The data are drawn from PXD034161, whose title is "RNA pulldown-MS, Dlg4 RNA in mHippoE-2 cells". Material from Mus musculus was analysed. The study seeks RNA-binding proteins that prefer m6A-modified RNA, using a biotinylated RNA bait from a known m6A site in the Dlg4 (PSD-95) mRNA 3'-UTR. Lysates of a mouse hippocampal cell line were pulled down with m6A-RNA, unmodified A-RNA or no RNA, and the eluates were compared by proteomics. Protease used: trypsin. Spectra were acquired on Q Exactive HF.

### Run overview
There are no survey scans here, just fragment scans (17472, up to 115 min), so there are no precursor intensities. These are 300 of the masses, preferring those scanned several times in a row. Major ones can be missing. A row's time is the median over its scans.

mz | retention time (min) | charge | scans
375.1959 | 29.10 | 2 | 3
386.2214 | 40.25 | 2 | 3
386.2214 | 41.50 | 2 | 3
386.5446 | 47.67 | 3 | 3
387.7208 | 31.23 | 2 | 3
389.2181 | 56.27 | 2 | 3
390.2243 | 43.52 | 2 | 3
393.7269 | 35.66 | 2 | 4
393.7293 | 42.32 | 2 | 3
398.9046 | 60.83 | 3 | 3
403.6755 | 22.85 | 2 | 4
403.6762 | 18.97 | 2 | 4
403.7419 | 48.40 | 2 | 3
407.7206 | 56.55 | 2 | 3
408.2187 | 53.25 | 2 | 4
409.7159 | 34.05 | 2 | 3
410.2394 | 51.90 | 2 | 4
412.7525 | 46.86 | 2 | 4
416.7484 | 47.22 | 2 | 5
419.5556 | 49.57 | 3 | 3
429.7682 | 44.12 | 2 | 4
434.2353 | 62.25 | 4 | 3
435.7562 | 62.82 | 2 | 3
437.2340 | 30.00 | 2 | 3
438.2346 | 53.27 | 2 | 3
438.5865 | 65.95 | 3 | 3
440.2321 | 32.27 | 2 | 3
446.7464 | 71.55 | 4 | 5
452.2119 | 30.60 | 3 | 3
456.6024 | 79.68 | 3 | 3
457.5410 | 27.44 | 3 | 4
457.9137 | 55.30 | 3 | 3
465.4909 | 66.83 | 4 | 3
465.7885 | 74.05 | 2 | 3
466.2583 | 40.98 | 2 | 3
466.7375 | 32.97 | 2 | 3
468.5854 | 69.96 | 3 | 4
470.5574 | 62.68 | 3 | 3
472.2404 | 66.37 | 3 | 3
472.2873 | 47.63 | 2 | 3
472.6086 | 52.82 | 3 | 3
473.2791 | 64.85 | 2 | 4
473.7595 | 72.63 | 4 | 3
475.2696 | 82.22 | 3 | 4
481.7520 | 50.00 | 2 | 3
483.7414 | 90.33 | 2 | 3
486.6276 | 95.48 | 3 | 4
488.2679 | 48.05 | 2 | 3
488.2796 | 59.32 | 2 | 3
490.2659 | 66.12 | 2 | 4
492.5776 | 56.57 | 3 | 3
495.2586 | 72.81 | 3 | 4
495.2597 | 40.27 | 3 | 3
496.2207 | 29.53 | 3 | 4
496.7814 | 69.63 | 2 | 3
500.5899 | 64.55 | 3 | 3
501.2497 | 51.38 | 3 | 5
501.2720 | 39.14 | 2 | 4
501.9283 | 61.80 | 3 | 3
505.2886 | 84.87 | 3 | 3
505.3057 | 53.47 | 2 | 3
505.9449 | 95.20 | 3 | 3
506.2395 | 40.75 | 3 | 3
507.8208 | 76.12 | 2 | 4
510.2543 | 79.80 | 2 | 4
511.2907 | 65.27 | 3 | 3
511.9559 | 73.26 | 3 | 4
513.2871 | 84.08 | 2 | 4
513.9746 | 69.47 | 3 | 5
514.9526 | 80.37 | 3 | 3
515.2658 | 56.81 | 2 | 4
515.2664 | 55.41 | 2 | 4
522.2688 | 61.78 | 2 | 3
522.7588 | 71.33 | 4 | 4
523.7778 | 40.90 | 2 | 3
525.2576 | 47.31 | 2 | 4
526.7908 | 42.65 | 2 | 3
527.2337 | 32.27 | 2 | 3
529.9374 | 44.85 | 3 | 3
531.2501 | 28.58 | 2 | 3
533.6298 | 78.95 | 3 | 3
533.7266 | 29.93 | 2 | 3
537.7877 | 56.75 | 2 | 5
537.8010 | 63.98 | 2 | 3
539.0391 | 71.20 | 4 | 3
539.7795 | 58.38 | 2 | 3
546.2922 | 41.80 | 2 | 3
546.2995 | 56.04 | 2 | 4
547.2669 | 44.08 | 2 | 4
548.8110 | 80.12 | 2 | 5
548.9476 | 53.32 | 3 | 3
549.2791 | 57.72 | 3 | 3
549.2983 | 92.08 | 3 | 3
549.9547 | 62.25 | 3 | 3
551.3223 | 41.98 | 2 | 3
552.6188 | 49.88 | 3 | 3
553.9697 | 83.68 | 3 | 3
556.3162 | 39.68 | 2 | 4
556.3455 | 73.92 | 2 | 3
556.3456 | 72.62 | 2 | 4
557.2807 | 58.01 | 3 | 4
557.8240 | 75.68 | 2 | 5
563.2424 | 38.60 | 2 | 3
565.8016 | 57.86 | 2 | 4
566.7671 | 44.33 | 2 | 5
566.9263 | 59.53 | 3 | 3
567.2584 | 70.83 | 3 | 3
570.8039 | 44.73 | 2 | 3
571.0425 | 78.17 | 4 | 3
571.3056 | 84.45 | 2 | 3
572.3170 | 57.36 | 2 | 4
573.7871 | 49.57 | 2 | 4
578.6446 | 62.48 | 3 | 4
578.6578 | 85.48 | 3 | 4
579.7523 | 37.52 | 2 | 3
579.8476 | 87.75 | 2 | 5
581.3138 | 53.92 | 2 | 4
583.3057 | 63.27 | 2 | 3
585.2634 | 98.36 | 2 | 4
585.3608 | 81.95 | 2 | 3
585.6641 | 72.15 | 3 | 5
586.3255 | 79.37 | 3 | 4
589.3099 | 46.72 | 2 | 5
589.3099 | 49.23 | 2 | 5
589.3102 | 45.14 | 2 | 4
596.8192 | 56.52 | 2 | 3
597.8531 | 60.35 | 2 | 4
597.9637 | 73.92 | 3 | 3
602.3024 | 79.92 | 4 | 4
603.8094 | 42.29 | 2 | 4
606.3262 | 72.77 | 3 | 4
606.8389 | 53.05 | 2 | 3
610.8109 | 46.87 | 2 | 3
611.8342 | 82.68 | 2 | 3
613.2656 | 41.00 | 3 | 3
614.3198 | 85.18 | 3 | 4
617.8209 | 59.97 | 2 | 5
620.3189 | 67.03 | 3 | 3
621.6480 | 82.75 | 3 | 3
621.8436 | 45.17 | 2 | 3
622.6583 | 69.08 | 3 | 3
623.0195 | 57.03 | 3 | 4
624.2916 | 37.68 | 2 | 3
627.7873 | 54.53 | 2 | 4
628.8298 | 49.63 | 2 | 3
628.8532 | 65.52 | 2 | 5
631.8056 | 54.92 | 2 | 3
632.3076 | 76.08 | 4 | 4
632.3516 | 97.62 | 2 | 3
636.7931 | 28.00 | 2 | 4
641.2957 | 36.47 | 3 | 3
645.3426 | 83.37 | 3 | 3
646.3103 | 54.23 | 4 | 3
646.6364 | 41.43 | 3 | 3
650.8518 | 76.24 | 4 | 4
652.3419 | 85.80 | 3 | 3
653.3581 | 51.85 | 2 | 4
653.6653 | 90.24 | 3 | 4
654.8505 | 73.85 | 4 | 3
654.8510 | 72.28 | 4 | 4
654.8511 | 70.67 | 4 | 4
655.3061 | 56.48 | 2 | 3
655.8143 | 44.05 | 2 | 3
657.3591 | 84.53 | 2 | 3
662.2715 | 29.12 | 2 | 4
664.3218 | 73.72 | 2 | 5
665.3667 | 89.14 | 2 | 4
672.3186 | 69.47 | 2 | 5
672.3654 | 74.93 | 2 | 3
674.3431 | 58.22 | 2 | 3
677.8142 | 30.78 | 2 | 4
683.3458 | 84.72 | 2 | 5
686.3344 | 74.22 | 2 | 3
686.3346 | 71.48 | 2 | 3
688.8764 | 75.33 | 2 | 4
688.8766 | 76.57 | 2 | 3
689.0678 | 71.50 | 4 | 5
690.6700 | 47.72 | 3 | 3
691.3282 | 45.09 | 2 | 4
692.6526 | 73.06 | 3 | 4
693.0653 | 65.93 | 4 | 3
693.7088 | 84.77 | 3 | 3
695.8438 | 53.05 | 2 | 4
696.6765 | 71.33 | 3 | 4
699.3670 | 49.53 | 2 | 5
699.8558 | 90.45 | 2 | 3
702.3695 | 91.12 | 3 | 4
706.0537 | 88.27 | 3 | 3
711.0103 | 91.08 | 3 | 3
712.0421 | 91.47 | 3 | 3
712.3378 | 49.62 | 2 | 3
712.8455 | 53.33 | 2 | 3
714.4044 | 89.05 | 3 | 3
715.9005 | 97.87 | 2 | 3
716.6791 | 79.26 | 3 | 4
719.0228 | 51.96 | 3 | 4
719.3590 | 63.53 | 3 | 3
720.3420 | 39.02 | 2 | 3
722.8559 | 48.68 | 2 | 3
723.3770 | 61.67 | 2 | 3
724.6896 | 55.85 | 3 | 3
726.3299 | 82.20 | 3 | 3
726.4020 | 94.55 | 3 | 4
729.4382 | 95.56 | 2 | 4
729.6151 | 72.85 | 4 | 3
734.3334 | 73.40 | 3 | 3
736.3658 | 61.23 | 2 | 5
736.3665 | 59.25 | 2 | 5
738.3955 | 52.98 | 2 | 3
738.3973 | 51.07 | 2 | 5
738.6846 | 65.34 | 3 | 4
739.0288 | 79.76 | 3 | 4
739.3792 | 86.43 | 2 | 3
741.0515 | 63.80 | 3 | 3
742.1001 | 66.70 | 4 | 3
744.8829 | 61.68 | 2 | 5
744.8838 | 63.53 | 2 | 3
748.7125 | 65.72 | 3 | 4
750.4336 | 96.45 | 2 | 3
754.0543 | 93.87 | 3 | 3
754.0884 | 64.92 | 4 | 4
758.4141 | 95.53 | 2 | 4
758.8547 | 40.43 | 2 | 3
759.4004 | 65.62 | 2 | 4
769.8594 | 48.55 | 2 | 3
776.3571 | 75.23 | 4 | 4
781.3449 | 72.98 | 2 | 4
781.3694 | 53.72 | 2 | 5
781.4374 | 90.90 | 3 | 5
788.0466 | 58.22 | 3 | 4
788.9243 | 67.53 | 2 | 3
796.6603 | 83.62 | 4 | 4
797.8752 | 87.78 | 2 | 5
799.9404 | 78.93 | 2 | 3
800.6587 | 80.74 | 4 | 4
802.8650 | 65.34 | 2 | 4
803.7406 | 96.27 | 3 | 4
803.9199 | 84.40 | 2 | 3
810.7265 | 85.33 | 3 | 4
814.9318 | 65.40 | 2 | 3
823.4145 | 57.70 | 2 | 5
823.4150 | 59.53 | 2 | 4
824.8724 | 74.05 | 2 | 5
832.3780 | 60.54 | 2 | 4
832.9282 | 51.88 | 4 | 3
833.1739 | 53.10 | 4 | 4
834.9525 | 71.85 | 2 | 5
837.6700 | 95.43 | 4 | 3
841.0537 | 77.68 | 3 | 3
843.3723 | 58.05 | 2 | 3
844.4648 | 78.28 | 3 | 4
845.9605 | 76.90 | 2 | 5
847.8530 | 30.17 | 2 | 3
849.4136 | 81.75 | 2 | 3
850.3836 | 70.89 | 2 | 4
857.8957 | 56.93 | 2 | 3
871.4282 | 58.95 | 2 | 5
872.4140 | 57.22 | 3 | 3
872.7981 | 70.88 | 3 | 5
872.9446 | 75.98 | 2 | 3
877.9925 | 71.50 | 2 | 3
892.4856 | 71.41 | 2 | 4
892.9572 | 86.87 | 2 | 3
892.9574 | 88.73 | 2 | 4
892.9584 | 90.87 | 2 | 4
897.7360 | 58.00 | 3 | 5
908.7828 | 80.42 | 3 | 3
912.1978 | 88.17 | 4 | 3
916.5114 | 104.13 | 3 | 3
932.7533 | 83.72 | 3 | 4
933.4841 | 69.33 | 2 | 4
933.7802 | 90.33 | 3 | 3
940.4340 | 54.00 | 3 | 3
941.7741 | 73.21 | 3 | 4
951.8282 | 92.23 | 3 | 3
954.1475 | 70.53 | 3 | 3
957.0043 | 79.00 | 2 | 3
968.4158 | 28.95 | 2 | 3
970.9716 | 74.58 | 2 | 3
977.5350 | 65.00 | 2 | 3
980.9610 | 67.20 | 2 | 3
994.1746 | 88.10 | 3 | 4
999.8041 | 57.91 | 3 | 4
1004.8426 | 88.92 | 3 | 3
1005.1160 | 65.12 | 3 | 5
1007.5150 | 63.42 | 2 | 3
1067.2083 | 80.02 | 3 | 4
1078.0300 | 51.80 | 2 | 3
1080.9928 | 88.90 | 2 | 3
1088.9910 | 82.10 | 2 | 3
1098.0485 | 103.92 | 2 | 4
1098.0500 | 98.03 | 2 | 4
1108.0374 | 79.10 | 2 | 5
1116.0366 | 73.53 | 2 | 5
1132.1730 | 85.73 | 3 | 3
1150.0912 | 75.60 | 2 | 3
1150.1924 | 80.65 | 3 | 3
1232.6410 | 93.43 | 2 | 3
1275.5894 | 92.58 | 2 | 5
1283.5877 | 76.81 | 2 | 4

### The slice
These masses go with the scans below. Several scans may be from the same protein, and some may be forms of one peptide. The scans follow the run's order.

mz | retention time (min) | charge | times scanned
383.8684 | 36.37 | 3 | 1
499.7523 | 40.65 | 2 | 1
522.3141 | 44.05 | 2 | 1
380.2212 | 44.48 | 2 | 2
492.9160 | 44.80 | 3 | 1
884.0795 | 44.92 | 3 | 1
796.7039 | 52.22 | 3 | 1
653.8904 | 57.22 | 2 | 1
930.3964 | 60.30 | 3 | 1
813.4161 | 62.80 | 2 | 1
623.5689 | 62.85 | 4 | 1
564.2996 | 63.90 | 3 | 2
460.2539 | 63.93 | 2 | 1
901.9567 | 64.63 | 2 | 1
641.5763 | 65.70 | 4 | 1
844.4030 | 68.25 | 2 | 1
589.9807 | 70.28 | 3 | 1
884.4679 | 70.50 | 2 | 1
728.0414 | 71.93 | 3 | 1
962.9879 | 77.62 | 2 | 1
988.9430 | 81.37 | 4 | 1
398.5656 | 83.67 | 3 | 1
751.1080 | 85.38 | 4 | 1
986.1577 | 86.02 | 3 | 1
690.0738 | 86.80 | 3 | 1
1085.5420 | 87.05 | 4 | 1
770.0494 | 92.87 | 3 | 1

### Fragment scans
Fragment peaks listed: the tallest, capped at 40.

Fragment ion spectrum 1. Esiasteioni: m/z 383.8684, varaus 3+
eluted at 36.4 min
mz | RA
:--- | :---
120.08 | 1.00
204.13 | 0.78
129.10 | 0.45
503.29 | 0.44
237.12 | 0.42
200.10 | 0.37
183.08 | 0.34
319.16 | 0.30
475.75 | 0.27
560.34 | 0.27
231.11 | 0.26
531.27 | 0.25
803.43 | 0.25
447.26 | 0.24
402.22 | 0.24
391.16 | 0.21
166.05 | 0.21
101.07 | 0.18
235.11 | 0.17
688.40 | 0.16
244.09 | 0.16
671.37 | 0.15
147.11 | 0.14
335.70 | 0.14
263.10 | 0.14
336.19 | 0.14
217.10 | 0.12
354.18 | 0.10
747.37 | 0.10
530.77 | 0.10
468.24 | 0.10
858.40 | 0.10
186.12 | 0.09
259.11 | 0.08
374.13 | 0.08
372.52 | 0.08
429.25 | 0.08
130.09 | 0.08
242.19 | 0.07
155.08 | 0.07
Sequence: AQFDQLKDGK
Probability: 0.99
From: Plectin (Plec, Q9QXS1)
Matched peaks: imm(Q) (101.07); imm(F) (120.08); y1-18 (129.10); y1-17 (130.09); y1 (147.11); b2-17 (183.08); y2-18 (186.12); b2 (200.10); y2 (204.13); int. FD-28 (235.11); int. LK (242.19); int. DQ (244.09); int. FD (263.10); y3 (319.16); y6-18(2+) (335.70); y6-17(2+) (336.19); int. QFD (391.16); y7(2+) (402.22); y4-18 (429.25); y4 (447.26); y8(2+) (475.75); y9-18(2+) (530.77); y9-17(2+) (531.27); y5 (560.34); y6-17 (671.37); y6 (688.40); y7 (803.43)

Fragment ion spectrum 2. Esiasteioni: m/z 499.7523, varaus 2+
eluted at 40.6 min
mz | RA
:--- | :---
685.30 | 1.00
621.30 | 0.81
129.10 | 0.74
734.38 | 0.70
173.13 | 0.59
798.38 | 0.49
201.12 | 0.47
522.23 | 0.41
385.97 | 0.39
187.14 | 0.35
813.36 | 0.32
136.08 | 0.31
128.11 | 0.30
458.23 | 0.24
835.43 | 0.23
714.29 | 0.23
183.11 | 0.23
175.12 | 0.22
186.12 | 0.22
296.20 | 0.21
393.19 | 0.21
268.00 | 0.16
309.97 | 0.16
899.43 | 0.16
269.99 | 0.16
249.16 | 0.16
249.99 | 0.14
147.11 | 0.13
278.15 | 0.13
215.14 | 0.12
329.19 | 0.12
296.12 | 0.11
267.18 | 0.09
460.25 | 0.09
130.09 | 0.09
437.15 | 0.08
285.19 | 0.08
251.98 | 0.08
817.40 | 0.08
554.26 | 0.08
Sequence: VTIYEAM[Oxidation]R
Probability: 0.99
From: Plectin (Plec, Q9QXS1)
Matched peaks: imm(Y) (136.08); a2 (173.13); y1 (175.12); b2-18 (183.11); b2 (201.12); b3-18 (296.20); y3-64 (329.19); y3 (393.19); y4-64 (458.23); y4 (522.23); y5-64 (621.30); y5 (685.30); y6-64 (734.38); y6 (798.38); y7-64 (835.43); y7 (899.43)

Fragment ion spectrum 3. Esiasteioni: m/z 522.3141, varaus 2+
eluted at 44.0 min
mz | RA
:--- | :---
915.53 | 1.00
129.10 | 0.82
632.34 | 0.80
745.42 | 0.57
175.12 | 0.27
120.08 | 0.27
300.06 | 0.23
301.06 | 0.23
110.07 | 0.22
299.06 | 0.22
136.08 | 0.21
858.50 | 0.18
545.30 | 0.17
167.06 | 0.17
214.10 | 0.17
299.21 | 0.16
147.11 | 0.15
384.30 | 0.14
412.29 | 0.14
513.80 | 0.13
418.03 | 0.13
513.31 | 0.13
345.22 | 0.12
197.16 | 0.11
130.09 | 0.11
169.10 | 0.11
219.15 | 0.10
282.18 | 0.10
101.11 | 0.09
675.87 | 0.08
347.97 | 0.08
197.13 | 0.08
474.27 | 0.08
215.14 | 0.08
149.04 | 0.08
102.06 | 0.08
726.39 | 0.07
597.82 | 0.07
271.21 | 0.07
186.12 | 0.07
Sequence: KGLLSAEVAR
Probability: 0.99
From: Plectin (Plec, Q9QXS1)
Matched peaks: a1 (101.11); imm(E) (102.06); b2-17 (169.10); y1 (175.12); b2 (186.12); a3 (271.21); b3-17 (282.18); b3 (299.21); y3 (345.22); a4 (384.30); b4 (412.29); y4 (474.27); parent-18(2+) (513.31); parent-17(2+) (513.80); y5 (545.30); y6 (632.34); y7 (745.42); y8 (858.50); y9 (915.53)

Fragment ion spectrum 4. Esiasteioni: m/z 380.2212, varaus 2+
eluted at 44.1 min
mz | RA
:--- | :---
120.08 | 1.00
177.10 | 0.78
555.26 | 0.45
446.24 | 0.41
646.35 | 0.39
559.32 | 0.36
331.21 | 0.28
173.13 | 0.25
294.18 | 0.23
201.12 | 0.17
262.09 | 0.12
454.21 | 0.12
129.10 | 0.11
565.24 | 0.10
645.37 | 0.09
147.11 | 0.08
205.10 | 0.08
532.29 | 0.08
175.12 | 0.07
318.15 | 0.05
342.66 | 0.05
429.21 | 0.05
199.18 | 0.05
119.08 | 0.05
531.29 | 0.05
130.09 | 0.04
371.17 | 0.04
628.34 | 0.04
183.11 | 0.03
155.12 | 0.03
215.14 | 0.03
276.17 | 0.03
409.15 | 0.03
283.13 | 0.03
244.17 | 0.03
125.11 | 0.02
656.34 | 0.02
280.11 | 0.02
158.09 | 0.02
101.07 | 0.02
Sequence: LSLVGDR
Probability: 0.75
Runners-up: LSTSPVR, 0.20
From: FRY like transcription coactivator (Fryl, F8VQ05), if the peptide is right
Matched peaks, taking the likeliest candidate: y1-17 (158.09); a2 (173.13); y1 (175.12); b2-18 (183.11); b2 (201.12); y4-17 (429.21); y4 (446.24); y5 (559.32); y6-18 (628.34); y6 (646.35)

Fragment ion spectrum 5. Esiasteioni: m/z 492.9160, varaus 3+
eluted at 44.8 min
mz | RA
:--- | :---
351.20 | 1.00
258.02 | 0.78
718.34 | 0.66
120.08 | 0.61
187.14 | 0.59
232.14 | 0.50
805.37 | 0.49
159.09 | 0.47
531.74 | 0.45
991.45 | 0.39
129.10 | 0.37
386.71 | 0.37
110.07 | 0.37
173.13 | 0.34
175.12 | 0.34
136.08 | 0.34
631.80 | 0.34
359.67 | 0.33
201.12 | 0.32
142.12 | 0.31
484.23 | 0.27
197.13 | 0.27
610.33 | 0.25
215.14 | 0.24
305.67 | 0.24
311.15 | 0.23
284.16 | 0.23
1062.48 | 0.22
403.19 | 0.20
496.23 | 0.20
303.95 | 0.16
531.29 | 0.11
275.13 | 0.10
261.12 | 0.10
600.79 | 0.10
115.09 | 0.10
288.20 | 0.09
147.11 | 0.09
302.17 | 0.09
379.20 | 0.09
Sequence: ITSLAWSPHHDGR
Probability: 0.99
From: Gem-associated protein 5 (Gemin5, Q8BX17)
Matched peaks: imm(H) (110.07); imm(W) (159.09); int. SL-28 (173.13); y1 (175.12); a2 (187.14); b2-18 (197.13); int. SL (201.12); b2 (215.14); y2 (232.14); int. HH (275.13); b3-18 (284.16); b3 (302.17); y5(2+) (311.15); y6(2+) (359.67); y7(2+) (403.19); y4 (484.23); y8(2+) (496.23); y9(2+) (531.74); y11(2+) (631.80); y6 (718.34); y7 (805.37); y8 (991.45); y9 (1062.48)

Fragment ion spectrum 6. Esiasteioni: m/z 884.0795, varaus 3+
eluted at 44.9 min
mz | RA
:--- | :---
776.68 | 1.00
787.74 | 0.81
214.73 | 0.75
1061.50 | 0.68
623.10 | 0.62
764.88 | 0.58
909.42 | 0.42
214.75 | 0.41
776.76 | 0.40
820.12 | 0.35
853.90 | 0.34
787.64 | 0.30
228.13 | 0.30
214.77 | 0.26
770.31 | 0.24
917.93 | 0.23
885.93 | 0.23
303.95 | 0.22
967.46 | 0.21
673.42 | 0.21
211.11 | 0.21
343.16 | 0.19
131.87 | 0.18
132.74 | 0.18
Sequence: LNDGESTVQGNSM[Oxidation]LEDRPTSNLEK
Probability: 0.90
From: Unconventional myosin-VIIa (Myo7a, P97479)
Matched peaks: b2-17 (211.11); b2 (228.13); b3 (343.16); y15(2+) (853.90); y16-64(2+) (885.93); y16-17(2+) (909.42); y16(2+) (917.93); y17(2+) (967.46); y19(2+) (1061.50)

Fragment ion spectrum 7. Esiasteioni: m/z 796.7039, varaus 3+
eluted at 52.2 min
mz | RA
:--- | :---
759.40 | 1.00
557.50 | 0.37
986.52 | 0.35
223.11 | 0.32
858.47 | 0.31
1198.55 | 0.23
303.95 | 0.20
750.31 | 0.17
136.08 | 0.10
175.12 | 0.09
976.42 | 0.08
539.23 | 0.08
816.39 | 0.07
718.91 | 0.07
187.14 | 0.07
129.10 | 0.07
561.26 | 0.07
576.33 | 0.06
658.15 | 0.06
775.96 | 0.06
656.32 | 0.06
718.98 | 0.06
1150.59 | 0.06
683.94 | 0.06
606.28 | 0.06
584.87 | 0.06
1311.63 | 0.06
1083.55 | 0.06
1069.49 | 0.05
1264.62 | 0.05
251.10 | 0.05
Sequence: unidentified

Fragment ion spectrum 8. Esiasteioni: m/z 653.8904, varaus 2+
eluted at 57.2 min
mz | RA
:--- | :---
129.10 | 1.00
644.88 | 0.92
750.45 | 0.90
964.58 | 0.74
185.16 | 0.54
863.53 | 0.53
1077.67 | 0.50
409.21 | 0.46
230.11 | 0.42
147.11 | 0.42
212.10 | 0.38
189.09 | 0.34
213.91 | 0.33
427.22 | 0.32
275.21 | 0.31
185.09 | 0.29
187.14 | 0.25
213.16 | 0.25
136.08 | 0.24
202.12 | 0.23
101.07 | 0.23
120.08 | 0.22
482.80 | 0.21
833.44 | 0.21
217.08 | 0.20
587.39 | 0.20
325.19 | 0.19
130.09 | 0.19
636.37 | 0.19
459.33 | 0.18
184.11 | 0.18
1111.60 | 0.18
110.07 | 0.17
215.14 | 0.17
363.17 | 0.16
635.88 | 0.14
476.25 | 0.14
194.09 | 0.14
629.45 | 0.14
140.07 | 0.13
Sequence: QTLTIYQALKK
Probability: 0.99
From: Plectin (Plec, Q9QXS1)
Matched peaks: a1 (101.07); y1-18 (129.10); y1-17 (130.09); imm(Y) (136.08); y1 (147.11); int. TL-28 (187.14); a2 (202.12); b2-18 (212.10); int. TL (215.14); b2 (230.11); y2 (275.21); b3-18 (325.19); int. YQA (363.17); b4-17 (427.22); y4 (459.33); int. IYQA (476.25); y8(2+) (482.80); y5 (587.39); parent-18(2+) (644.88); y6 (750.45); y7 (863.53); y8 (964.58); y9 (1077.67)

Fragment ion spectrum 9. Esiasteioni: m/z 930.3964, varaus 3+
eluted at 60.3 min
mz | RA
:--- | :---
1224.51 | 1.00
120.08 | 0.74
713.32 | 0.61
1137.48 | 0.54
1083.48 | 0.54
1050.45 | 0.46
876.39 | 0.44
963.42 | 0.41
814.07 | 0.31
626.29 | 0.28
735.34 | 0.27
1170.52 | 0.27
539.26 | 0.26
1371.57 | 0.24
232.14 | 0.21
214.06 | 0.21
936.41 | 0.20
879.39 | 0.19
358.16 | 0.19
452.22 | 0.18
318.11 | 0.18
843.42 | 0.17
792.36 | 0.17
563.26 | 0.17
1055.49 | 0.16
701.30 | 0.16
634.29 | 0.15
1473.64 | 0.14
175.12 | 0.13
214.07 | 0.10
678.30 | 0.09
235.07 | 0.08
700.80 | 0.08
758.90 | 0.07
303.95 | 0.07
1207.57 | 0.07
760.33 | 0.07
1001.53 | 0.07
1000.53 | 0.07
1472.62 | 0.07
Sequence: RGSFDATGSGFSM[Oxidation]TFSSSSYSSSGYGR
Probability: 0.99
From: Plectin (Plec, Q9QXS1)
Matched peaks: imm(F) (120.08); y1 (175.12); y2 (232.14); int. SM[Oxidation] (235.07); y4 (452.22); y5 (539.26); b5 (563.26); y6 (626.29); b6 (634.29); b14-18(2+) (700.80); b14-17(2+) (701.30); y7 (713.32); b7 (735.34); b8 (792.36); y8 (876.39); b9 (879.39); b10 (936.41); y9 (963.42); y10 (1050.45); a11 (1055.49); b11 (1083.48); y11 (1137.48); b12 (1170.52); y12 (1224.51); y13 (1371.57); y14 (1472.62)

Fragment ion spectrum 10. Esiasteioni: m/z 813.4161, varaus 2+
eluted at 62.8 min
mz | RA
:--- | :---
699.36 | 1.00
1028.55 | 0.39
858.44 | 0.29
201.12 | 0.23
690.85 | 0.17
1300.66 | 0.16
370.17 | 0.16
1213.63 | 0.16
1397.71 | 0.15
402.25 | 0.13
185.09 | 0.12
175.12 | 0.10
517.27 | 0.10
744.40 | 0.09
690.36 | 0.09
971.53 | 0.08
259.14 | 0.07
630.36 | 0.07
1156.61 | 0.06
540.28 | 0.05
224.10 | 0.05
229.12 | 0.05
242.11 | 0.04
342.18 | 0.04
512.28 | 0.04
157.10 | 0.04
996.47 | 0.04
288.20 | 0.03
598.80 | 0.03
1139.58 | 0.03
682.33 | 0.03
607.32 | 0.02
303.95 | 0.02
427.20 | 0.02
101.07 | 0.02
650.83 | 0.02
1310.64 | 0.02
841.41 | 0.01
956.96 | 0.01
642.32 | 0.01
Sequence: TRMHGLNDALDNLR
Probability: 0.90
From: Neurogenic differentiation factor 4 (Neurod4, O09105)
Matched peaks: y1 (175.12); y2 (288.20); y3 (402.25); y4 (517.27); y5 (630.36); b9 (996.47)

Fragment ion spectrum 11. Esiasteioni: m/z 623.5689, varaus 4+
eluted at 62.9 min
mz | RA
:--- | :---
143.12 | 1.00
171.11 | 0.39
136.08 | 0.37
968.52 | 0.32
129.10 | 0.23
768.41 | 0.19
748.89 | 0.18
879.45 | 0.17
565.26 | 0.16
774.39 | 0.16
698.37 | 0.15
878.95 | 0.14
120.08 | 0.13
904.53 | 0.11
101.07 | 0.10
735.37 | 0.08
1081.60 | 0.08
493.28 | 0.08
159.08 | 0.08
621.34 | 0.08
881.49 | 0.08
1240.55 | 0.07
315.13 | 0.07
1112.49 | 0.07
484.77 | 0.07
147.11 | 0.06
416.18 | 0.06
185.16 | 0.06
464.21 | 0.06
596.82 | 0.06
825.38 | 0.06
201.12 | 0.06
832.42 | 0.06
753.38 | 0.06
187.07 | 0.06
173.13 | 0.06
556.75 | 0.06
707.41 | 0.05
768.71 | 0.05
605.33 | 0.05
Sequence: AVTGYKDPYTGEQISLFQAM[Oxidation]KK
Probability: 0.99
From: Plectin (Plec, Q9QXS1)
Matched peaks: imm(Q) (101.07); imm(F) (120.08); y1-18 (129.10); imm(Y) (136.08); a2 (143.12); y1 (147.11); int. TG (159.08); b2 (171.11); int. VT-28 (173.13); int. GE (187.07); int. VT (201.12); int. GEQ (315.13); int. TGEQ (416.18); int. GYKD (464.21); y8(2+) (484.77); y4 (493.28); y10-17(2+) (596.82); y10(2+) (605.33); y5 (621.34); y12(2+) (698.37); b7 (735.37); y13(2+) (748.89); y6 (768.41); y20(3+) (774.39); b8 (832.42); y15(2+) (878.95); y15(2+)+i (879.45); y7 (881.49); y8-64 (904.53); y8 (968.52); y9 (1081.60)

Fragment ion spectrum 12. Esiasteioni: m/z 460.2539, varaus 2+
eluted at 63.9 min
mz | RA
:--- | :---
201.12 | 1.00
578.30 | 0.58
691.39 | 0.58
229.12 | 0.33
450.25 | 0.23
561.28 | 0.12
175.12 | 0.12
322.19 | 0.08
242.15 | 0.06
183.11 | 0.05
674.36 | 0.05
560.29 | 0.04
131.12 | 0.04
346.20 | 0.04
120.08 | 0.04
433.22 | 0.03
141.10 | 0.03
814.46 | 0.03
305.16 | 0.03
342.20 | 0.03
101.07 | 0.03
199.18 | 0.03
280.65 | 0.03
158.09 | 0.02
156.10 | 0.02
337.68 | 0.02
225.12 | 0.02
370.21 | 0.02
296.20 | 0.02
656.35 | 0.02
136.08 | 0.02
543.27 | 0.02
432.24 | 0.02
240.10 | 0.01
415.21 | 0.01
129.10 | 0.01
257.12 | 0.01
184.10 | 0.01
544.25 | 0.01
Sequence: DLLQQFR
Probability: 0.99
From: Plectin (Plec, Q9QXS1)
Matched peaks: imm(Q) (101.07); imm(F) (120.08); y1-17 (158.09); y1 (175.12); a2 (201.12); b2 (229.12); int. LQ (242.15); int. QQ (257.12); y2-17 (305.16); y2 (322.19); y5-17(2+) (337.68); b3 (342.20); y5(2+) (346.20); int. LQQ (370.21); y3-18 (432.24); y3-17 (433.22); y3 (450.25); y4-18 (560.29); y4-17 (561.28); y4 (578.30); y5-17 (674.36); y5 (691.39)

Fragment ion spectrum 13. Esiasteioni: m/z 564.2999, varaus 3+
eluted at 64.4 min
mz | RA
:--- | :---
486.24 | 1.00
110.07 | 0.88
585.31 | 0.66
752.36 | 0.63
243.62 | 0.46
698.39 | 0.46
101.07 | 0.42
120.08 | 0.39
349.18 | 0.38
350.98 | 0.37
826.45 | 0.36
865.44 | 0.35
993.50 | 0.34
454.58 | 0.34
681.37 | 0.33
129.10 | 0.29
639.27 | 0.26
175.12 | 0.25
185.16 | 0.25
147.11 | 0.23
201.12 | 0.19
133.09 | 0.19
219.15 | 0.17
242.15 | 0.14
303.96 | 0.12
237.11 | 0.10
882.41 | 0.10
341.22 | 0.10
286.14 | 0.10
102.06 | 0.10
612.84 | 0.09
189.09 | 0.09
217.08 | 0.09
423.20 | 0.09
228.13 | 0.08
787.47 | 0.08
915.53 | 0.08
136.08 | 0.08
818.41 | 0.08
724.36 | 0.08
Sequence: DTLHGDIIQLVHSSR
Probability: 0.99
From: Unconventional myosin-VIIa (Myo7a, P97479)
Matched peaks: imm(Q) (101.07); imm(H) (110.07); y1 (175.12); a2 (189.09); b2 (217.08); int. IQ (242.15); y4(2+) (243.62); int. GDI (286.14); int. QLV (341.22); y3 (349.18); int. LHGD (423.20); y12(3+) (454.58); y4 (486.24); y5 (585.31); y11(2+) (612.84); b6 (639.27); y12(2+) (681.37); y6 (698.39); a7 (724.36); b7 (752.36); y7 (826.45); b8 (865.44); b9 (993.50)

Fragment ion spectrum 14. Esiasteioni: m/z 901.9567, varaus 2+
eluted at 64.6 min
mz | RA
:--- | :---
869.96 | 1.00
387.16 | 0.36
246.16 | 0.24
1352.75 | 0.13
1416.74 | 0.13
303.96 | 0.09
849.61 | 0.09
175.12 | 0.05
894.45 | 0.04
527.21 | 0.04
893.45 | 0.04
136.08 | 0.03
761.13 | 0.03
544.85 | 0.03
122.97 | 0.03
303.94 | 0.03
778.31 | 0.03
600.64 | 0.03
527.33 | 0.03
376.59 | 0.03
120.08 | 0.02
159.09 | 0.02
Sequence: RDDPSGQM[Oxidation]LLLLSDAR
Probability: 0.60
Runners-up: something else, 0.40
From: Plectin (Plec, Q9QXS1), if the peptide is right
Matched peaks: y1 (175.12); y2 (246.16); b3 (387.16); parent-64(2+) (869.96); parent-17(2+) (893.45); y13-64 (1352.75); y13 (1416.74)

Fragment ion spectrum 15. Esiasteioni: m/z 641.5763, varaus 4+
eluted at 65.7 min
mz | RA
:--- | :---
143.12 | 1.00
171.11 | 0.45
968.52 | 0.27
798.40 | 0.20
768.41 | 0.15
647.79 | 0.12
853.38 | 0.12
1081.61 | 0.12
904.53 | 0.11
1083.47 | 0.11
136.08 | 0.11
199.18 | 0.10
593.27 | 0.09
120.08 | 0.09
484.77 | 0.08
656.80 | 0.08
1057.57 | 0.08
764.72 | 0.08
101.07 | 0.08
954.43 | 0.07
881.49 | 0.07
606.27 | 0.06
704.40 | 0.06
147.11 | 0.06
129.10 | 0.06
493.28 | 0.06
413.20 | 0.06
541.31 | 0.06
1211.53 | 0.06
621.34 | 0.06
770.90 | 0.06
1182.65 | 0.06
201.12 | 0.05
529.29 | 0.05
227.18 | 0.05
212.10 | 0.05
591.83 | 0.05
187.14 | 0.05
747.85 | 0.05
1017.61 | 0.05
Sequence: AVTGYRDPYTEQTISLFQAM[Oxidation]KK
Probability: 0.99
From: Plectin (Plec, Q9QXS1)
Matched peaks: imm(Q) (101.07); imm(F) (120.08); y1-18 (129.10); imm(Y) (136.08); a2 (143.12); y1 (147.11); b2 (171.11); int. VT (201.12); y8(2+) (484.77); y4 (493.28); y9(2+) (541.31); y10(2+) (591.83); y5 (621.34); y19(3+) (764.72); y6 (768.41); y13(2+) (770.90); b14(2+) (798.40); y7 (881.49); y8-64 (904.53); y8 (968.52); y9-64 (1017.61); y9 (1081.61); y10 (1182.65)

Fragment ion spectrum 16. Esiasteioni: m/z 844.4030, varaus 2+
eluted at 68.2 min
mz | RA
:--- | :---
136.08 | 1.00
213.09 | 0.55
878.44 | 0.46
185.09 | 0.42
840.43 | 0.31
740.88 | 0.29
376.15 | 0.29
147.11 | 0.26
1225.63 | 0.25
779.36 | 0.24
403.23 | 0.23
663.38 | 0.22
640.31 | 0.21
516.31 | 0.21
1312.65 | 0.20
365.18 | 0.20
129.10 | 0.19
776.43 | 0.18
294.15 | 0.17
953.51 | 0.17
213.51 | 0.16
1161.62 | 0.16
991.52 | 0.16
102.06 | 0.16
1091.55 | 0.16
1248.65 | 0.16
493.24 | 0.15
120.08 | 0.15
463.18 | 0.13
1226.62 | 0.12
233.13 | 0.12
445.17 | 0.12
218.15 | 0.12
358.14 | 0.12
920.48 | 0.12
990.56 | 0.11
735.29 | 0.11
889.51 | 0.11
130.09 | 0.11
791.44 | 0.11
Sequence: DPYSGNTISLFQAM[Oxidation]K
Probability: 0.99
From: Plectin (Plec, Q9QXS1)
Matched peaks: imm(F) (120.08); y1-18 (129.10); y1-17 (130.09); imm(Y) (136.08); y1 (147.11); a2 (185.09); b2 (213.09); y2 (294.15); b3-18 (358.14); y3 (365.18); b3 (376.15); b4-18 (445.17); b4 (463.18); y4 (493.24); y5 (640.31); b7 (735.29); y7-64 (776.43); y7 (840.43); y8-64 (889.51); y8 (953.51); y9-64 (990.56); y11-64 (1161.62); y11 (1225.63); y12-64 (1248.65); y12 (1312.65)

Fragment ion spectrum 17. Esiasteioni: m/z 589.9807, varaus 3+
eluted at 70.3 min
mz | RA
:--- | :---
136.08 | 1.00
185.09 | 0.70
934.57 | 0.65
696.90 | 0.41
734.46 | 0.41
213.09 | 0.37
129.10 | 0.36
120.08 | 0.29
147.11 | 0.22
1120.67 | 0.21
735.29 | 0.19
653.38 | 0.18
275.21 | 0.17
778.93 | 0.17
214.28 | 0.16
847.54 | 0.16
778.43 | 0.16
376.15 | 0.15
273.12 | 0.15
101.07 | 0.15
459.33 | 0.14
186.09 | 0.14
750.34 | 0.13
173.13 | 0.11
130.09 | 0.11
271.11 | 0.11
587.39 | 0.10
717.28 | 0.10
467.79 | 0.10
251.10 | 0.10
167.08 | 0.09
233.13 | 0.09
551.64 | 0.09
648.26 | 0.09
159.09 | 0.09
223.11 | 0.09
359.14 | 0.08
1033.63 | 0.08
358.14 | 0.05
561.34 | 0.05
Sequence: DPYSGQSVSLFQALKK
Probability: 0.99
From: Plectin (Plec, Q9QXS1)
Matched peaks: imm(Q) (101.07); imm(F) (120.08); y1-18 (129.10); y1-17 (130.09); imm(Y) (136.08); y1 (147.11); a2 (185.09); int. GQ (186.09); b2 (213.09); int. YS-28 (223.11); int. YS (251.10); int. SGQ (273.12); y2 (275.21); b3-18 (358.14); b3 (376.15); y4 (459.33); y8(2+) (467.79); y15(3+) (551.64); y5 (587.39); b6 (648.26); y12(2+) (653.38); y13(2+) (696.90); b7-18 (717.28); y6 (734.46); b7 (735.29); y14(2+) (778.43); y14(2+)+i (778.93); y7 (847.54); y8 (934.57); y9 (1033.63); y10 (1120.67)

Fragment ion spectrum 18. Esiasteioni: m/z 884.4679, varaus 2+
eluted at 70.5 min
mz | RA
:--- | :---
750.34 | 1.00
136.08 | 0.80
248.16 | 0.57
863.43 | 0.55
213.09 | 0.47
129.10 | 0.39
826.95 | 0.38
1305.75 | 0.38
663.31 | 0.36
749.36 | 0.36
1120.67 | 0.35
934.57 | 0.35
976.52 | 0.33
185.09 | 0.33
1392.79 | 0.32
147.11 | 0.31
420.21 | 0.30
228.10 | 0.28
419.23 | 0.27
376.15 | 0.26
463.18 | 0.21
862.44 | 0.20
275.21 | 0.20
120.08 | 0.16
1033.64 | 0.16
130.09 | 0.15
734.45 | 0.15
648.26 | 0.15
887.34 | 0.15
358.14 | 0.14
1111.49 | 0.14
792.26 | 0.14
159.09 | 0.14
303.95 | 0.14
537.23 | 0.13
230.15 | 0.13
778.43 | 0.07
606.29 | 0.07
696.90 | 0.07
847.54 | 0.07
Same neutral mass as scan 17, at another charge and at about the same time. The peaks in common include scan 17's y2, y6, y7, y8, y9, y10, y13(2+) and y14(2+).
Sequence: DPYSGQSVSLFQALKK
Probability: 0.99
From: Plectin (Plec, Q9QXS1)
Matched peaks: imm(F) (120.08); y1-18 (129.10); y1-17 (130.09); imm(Y) (136.08); y1 (147.11); a2 (185.09); b2 (213.09); y2 (275.21); b3-18 (358.14); b3 (376.15); b4 (463.18); b6 (648.26); y13(2+) (696.90); y6 (734.45); y14(2+) (778.43); y15(2+) (826.95); y7 (847.54); y8 (934.57); y9 (1033.64); y10 (1120.67); y12 (1305.75); y13 (1392.79)

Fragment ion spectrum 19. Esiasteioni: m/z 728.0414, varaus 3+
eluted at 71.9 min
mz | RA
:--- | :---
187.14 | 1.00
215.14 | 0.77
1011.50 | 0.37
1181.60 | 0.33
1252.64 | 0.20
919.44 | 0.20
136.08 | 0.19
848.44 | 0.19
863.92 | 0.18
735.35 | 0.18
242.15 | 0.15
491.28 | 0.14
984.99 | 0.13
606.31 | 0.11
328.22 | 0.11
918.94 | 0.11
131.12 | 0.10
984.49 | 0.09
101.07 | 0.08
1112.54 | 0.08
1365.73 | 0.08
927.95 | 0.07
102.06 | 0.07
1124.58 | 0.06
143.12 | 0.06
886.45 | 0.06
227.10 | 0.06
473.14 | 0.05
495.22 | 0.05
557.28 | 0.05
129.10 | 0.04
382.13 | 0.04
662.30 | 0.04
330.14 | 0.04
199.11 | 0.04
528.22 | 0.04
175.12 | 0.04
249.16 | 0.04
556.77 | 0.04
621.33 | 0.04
Sequence: TLLQGSGC[Carbamidomethyl]LAGIYLEDSKEK
Probability: 0.99
From: Plectin (Plec, Q9QXS1)
Matched peaks: imm(Q) (101.07); imm(E) (102.06); y1-18 (129.10); imm(Y) (136.08); a2 (187.14); b2 (215.14); int. LQ (242.15); b3 (328.22); int. QGSG (330.14); y4 (491.28); y5 (606.31); y6 (735.35); y7 (848.44); y16(2+) (863.92); y17-18(2+) (918.94); y17-17(2+) (919.44); y17(2+) (927.95); y18(2+) (984.49); y18(2+)+i (984.99); y8 (1011.50); y9 (1124.58); y10 (1181.60); y11 (1252.64); y12 (1365.73)

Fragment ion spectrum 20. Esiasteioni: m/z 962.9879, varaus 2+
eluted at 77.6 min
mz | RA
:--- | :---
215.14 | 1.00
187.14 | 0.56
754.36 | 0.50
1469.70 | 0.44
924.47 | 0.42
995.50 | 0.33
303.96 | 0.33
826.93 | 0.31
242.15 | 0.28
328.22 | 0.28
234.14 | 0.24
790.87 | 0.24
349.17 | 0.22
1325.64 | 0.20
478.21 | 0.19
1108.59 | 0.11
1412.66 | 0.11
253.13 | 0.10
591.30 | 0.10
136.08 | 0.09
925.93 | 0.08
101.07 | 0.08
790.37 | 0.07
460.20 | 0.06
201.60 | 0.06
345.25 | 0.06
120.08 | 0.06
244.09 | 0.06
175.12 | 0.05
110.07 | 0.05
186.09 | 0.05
Relative to scan 19, the neutral mass is about 257.14 Da lighter. Recurring here: scan 19's b2 and b3. Shifted by that mass: scan 19's y4 to 234.14 (y2 here), y5 to 349.17 (y3 here), y6 to 478.21 (y4 here), y7 to 591.30 (y5 here), y8 to 754.36 (y6 here).
Sequence: TLLQGSGC[Carbamidomethyl]LAGIYLEDSK
Probability: 0.99
From: Plectin (Plec, Q9QXS1)
Matched peaks: imm(Q) (101.07); imm(Y) (136.08); int. QG (186.09); a2 (187.14); b2 (215.14); y2 (234.14); int. LQ (242.15); b3 (328.22); y3 (349.17); y4-18 (460.20); y4 (478.21); y5 (591.30); y6 (754.36); y15-18(2+) (790.37); y8 (924.47); y9 (995.50); y10 (1108.59); y12 (1325.64); y13 (1412.66); y14 (1469.70)

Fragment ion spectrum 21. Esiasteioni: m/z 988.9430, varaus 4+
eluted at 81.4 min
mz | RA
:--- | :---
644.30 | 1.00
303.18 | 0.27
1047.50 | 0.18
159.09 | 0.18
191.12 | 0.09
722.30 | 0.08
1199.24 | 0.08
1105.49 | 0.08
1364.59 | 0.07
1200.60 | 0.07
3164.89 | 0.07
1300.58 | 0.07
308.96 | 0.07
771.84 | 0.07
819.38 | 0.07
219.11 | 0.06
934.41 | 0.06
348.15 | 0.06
Sequence: AFEETQIDIPGGGSHGGSSM[Oxidation]SLWEVMQSNM[Oxidation]IPEDQR
Probability: 0.80
Runners-up: AFEETQIDIPGGGSHGGSSMSLWEVM[Oxidation]QSNM[Oxidation]IPEDQR, 0.05; something else, 0.15
From: Plectin (Plec, Q9QXS1)
Matched peaks, taking the likeliest candidate: imm(W) (159.09); a2 (191.12); b2 (219.11); y2 (303.18); b3 (348.15); y5 (644.30); b7 (819.38); b8 (934.41); b9 (1047.50); y9 (1105.49); y11 (1364.59)

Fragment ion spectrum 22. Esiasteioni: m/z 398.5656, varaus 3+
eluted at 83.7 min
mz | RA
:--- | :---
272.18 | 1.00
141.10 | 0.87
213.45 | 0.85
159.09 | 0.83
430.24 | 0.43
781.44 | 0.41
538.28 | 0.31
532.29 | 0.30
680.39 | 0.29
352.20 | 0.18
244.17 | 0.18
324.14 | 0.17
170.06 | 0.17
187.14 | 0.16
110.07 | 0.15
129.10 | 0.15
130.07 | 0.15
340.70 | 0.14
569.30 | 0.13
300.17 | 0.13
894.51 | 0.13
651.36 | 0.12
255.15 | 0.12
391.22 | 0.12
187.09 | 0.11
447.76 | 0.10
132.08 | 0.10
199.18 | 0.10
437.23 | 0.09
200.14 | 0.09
Sequence: LWLTLHWPK
Probability: 0.98
From: Gem-associated protein 5 (Gemin5, Q8BX17)
Matched peaks: imm(H) (110.07); y1-18 (129.10); imm(W) (159.09); y2 (244.17); a2 (272.18); b2 (300.17); int. HW (324.14); y5(2+) (340.70); int. TLH (352.20); y6(2+) (391.22); y3 (430.24); int. LHW (437.23); y7(2+) (447.76); y8-17(2+) (532.29); int. TLHW (538.28); y5 (680.39); y6 (781.44)

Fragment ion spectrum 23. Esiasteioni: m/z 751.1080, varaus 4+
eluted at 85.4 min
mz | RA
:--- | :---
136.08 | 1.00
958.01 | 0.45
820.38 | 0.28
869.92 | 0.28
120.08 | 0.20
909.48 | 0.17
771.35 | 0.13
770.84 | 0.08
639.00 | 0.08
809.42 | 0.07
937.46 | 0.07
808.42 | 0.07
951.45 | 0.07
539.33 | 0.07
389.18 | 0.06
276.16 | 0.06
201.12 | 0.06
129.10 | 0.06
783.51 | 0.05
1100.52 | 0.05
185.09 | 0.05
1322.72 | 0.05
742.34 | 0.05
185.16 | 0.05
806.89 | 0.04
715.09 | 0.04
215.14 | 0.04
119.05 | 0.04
Sequence: NSHETQFGINHFAGVVYYESQGFLEK
Probability: 0.90
From: Unconventional myosin-VIIa (Myo7a, P97479)
Matched peaks: imm(F) (120.08); y1-18 (129.10); imm(Y) (136.08); y2 (276.16); b13(2+) (742.34); b14(2+) (770.84); y7 (808.42); y7+i (809.42); b15(2+) (820.38); b16(2+) (869.92); y8 (937.46); b17(2+) (951.45); y9 (1100.52)

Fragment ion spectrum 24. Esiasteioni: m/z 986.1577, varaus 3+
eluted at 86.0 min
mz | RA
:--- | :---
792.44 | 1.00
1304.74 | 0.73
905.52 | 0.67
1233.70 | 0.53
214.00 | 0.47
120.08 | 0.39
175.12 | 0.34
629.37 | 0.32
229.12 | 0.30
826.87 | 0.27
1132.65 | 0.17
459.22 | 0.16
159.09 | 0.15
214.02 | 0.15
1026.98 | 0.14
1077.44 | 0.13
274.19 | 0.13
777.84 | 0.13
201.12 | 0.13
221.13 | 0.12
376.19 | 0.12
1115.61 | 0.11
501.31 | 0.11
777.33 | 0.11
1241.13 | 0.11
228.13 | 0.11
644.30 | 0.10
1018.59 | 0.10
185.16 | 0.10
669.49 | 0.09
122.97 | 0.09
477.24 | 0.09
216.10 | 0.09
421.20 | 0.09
Sequence: EVFTPWHNPSEDNVATNLIYQQVVR
Probability: 0.99
From: Unconventional myosin-VIIa (Myo7a, P97479)
Matched peaks: imm(F) (120.08); imm(W) (159.09); y1 (175.12); a2 (201.12); int. TN (216.10); int. NL (228.13); b2 (229.12); y2 (274.19); b3 (376.19); int. PWH (421.20); b4-18 (459.22); b4 (477.24); y4 (501.31); y5 (629.37); b13(2+) (777.33); b13(2+)+i (777.84); y6 (792.44); b14(2+) (826.87); y7 (905.52); y9-17 (1115.61); y9 (1132.65); y10 (1233.70); y11 (1304.74)

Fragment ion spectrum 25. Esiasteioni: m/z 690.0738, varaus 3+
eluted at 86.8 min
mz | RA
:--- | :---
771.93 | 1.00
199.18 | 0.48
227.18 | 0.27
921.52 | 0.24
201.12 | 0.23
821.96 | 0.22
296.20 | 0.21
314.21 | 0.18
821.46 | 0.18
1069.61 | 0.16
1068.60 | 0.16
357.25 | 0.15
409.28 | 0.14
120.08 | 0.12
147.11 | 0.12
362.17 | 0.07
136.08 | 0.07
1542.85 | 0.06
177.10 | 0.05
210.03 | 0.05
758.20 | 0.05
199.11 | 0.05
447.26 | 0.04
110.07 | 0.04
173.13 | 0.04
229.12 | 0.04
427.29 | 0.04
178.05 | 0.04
Sequence: LLSLVPTYIPDREITPLK
Probability: 0.90
From: Unconventional myosin-VIIa (Myo7a, P97479)
Matched peaks: imm(Y) (136.08); y1 (147.11); int. LS-28 (173.13); int. PT (199.11); a2 (199.18); int. LS (201.12); b2 (227.18); b3-18 (296.20); b3 (314.21); y3 (357.25); int. PTY (362.17); b4-18 (409.28); b4 (427.29); y13(2+) (771.93); y14(2+) (821.46); y14(2+)+i (821.96); y16(2+) (921.52); y9 (1068.60); y9+i (1069.61); y13 (1542.85)

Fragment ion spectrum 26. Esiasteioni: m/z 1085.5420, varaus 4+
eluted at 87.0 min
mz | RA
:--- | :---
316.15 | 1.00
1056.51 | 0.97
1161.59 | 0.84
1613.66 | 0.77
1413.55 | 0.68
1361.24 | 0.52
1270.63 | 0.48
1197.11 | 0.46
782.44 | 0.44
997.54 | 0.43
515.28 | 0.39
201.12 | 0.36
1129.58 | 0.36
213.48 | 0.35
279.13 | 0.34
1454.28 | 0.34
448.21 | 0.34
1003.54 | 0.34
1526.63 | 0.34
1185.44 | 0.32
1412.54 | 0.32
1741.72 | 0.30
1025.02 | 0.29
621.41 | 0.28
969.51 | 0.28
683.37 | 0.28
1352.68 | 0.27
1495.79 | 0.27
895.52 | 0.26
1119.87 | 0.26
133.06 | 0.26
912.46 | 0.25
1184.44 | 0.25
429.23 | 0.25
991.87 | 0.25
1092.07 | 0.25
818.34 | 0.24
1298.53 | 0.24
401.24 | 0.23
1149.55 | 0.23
Sequence: LAGLEQAVLSPGQNSGNYFAPIPSEDHAENKVDILEM[Oxidation]LQK
Probability: 0.60
Runners-up: something else, 0.40
From: Eukaryotic translation initiation factor 4E transporter (Eif4enif1, Q9EST3), if the peptide is right
Matched peaks: b7 (683.37); b8 (782.44); b9 (895.52); y18(2+) (1056.51); y30(3+) (1119.87); y21(2+) (1197.11); y22(2+) (1270.63)

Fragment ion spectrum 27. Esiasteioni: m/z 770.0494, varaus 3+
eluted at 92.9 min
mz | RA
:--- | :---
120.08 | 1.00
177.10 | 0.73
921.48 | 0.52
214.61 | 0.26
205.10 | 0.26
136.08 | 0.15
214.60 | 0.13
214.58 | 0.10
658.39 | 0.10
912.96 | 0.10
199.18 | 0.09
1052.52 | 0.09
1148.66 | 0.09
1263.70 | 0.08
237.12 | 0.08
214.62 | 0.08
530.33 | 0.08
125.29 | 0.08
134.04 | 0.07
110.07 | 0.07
Sequence: GFFDPNTHEN[Deamidated]LTYLQLLER
Probability: 0.65
Runners-up: GFFDPN[Deamidated]THENLTYLQLLER, 0.15; something else, 0.20
From: Plectin (Plec, Q9QXS1) (or a close relative), if the peptide is right
Matched peaks, taking the likeliest candidate: imm(H) (110.07); imm(F) (120.08); imm(Y) (136.08); a2 (177.10); b2 (205.10); y4 (530.33); y5 (658.39); y15-17(2+) (912.96); y15(2+) (921.48); y17(2+) (1052.52); y9 (1148.66); y10 (1263.70)

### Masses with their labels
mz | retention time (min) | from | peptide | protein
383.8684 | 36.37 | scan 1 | AQFDQLKDGK | Plec
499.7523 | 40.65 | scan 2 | VTIYEAM[Oxidation]R | Plec
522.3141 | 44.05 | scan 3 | KGLLSAEVAR | Plec
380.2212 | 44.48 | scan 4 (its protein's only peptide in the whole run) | LSLVGDR (uncertain) | Fryl, if the peptide is right (rests on one peptide)
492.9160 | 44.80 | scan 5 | ITSLAWSPHHDGR | Gemin5
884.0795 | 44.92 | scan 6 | LNDGESTVQGNSM[Oxidation]LEDRPTSNLEK | Myo7a
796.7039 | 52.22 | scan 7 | unlabelled | -
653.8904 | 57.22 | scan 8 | QTLTIYQALKK | Plec
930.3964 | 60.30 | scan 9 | RGSFDATGSGFSM[Oxidation]TFSSSSYSSSGYGR | Plec
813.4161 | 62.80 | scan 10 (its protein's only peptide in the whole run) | TRMHGLNDALDNLR | Neurod4 (rests on one peptide)
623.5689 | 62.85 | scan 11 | AVTGYKDPYTGEQISLFQAM[Oxidation]KK | Plec
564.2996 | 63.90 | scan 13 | DTLHGDIIQLVHSSR | Myo7a
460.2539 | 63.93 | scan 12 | DLLQQFR | Plec
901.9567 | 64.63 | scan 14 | RDDPSGQM[Oxidation]LLLLSDAR (uncertain) | Plec, if the peptide is right
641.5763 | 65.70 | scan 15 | AVTGYRDPYTEQTISLFQAM[Oxidation]KK | Plec
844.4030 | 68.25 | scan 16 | DPYSGNTISLFQAM[Oxidation]K | Plec
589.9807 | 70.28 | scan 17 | DPYSGQSVSLFQALKK | Plec
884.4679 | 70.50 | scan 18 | DPYSGQSVSLFQALKK | Plec
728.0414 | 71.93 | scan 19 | TLLQGSGC[Carbamidomethyl]LAGIYLEDSKEK | Plec
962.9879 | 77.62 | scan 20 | TLLQGSGC[Carbamidomethyl]LAGIYLEDSK | Plec
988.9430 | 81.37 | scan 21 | AFEETQIDIPGGGSHGGSSM[Oxidation]SLWEVMQSNM[Oxidation]IPEDQR (site uncertain) | Plec
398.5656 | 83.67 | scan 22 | LWLTLHWPK | Gemin5
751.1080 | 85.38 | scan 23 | NSHETQFGINHFAGVVYYESQGFLEK | Myo7a
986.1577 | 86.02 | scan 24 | EVFTPWHNPSEDNVATNLIYQQVVR | Myo7a
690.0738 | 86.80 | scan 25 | LLSLVPTYIPDREITPLK | Myo7a
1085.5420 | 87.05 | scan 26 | LAGLEQAVLSPGQNSGNYFAPIPSEDHAENKVDILEM[Oxidation]LQK (uncertain) | Eif4enif1, if the peptide is right
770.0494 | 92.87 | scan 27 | GFFDPNTHEN[Deamidated]LTYLQLLER (uncertain) | Plec (or a close relative), if the peptide is right

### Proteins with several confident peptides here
- Scans 1, 2, 3, 8, 9, 11, 12, 15, 16, 17, 18, 19, 20 and 21: 13 peptides of Plectin (Plec, Q9QXS1). These scans cover residues 2917-2938, 3084-3090, 3251-3266, 3470-3479, 3493-3520, 3582-3596, 3710-3745, 3846-3865, 3911-3932 and 4647-4673 of its 4691 residues. Scans 14 and 27 may belong here too.
- Scans 5 and 22: 2 peptides of Gem-associated protein 5 (Gemin5, Q8BX17). These scans cover residues 285-293 and 642-654 of its 1502 residues.
- Scans 6, 13, 23, 24 and 25: 5 peptides of Unconventional myosin-VIIa (Myo7a, P97479). These scans cover residues 543-568, 571-585, 1130-1153, 1349-1373 and 1409-1426 of its 2215 residues.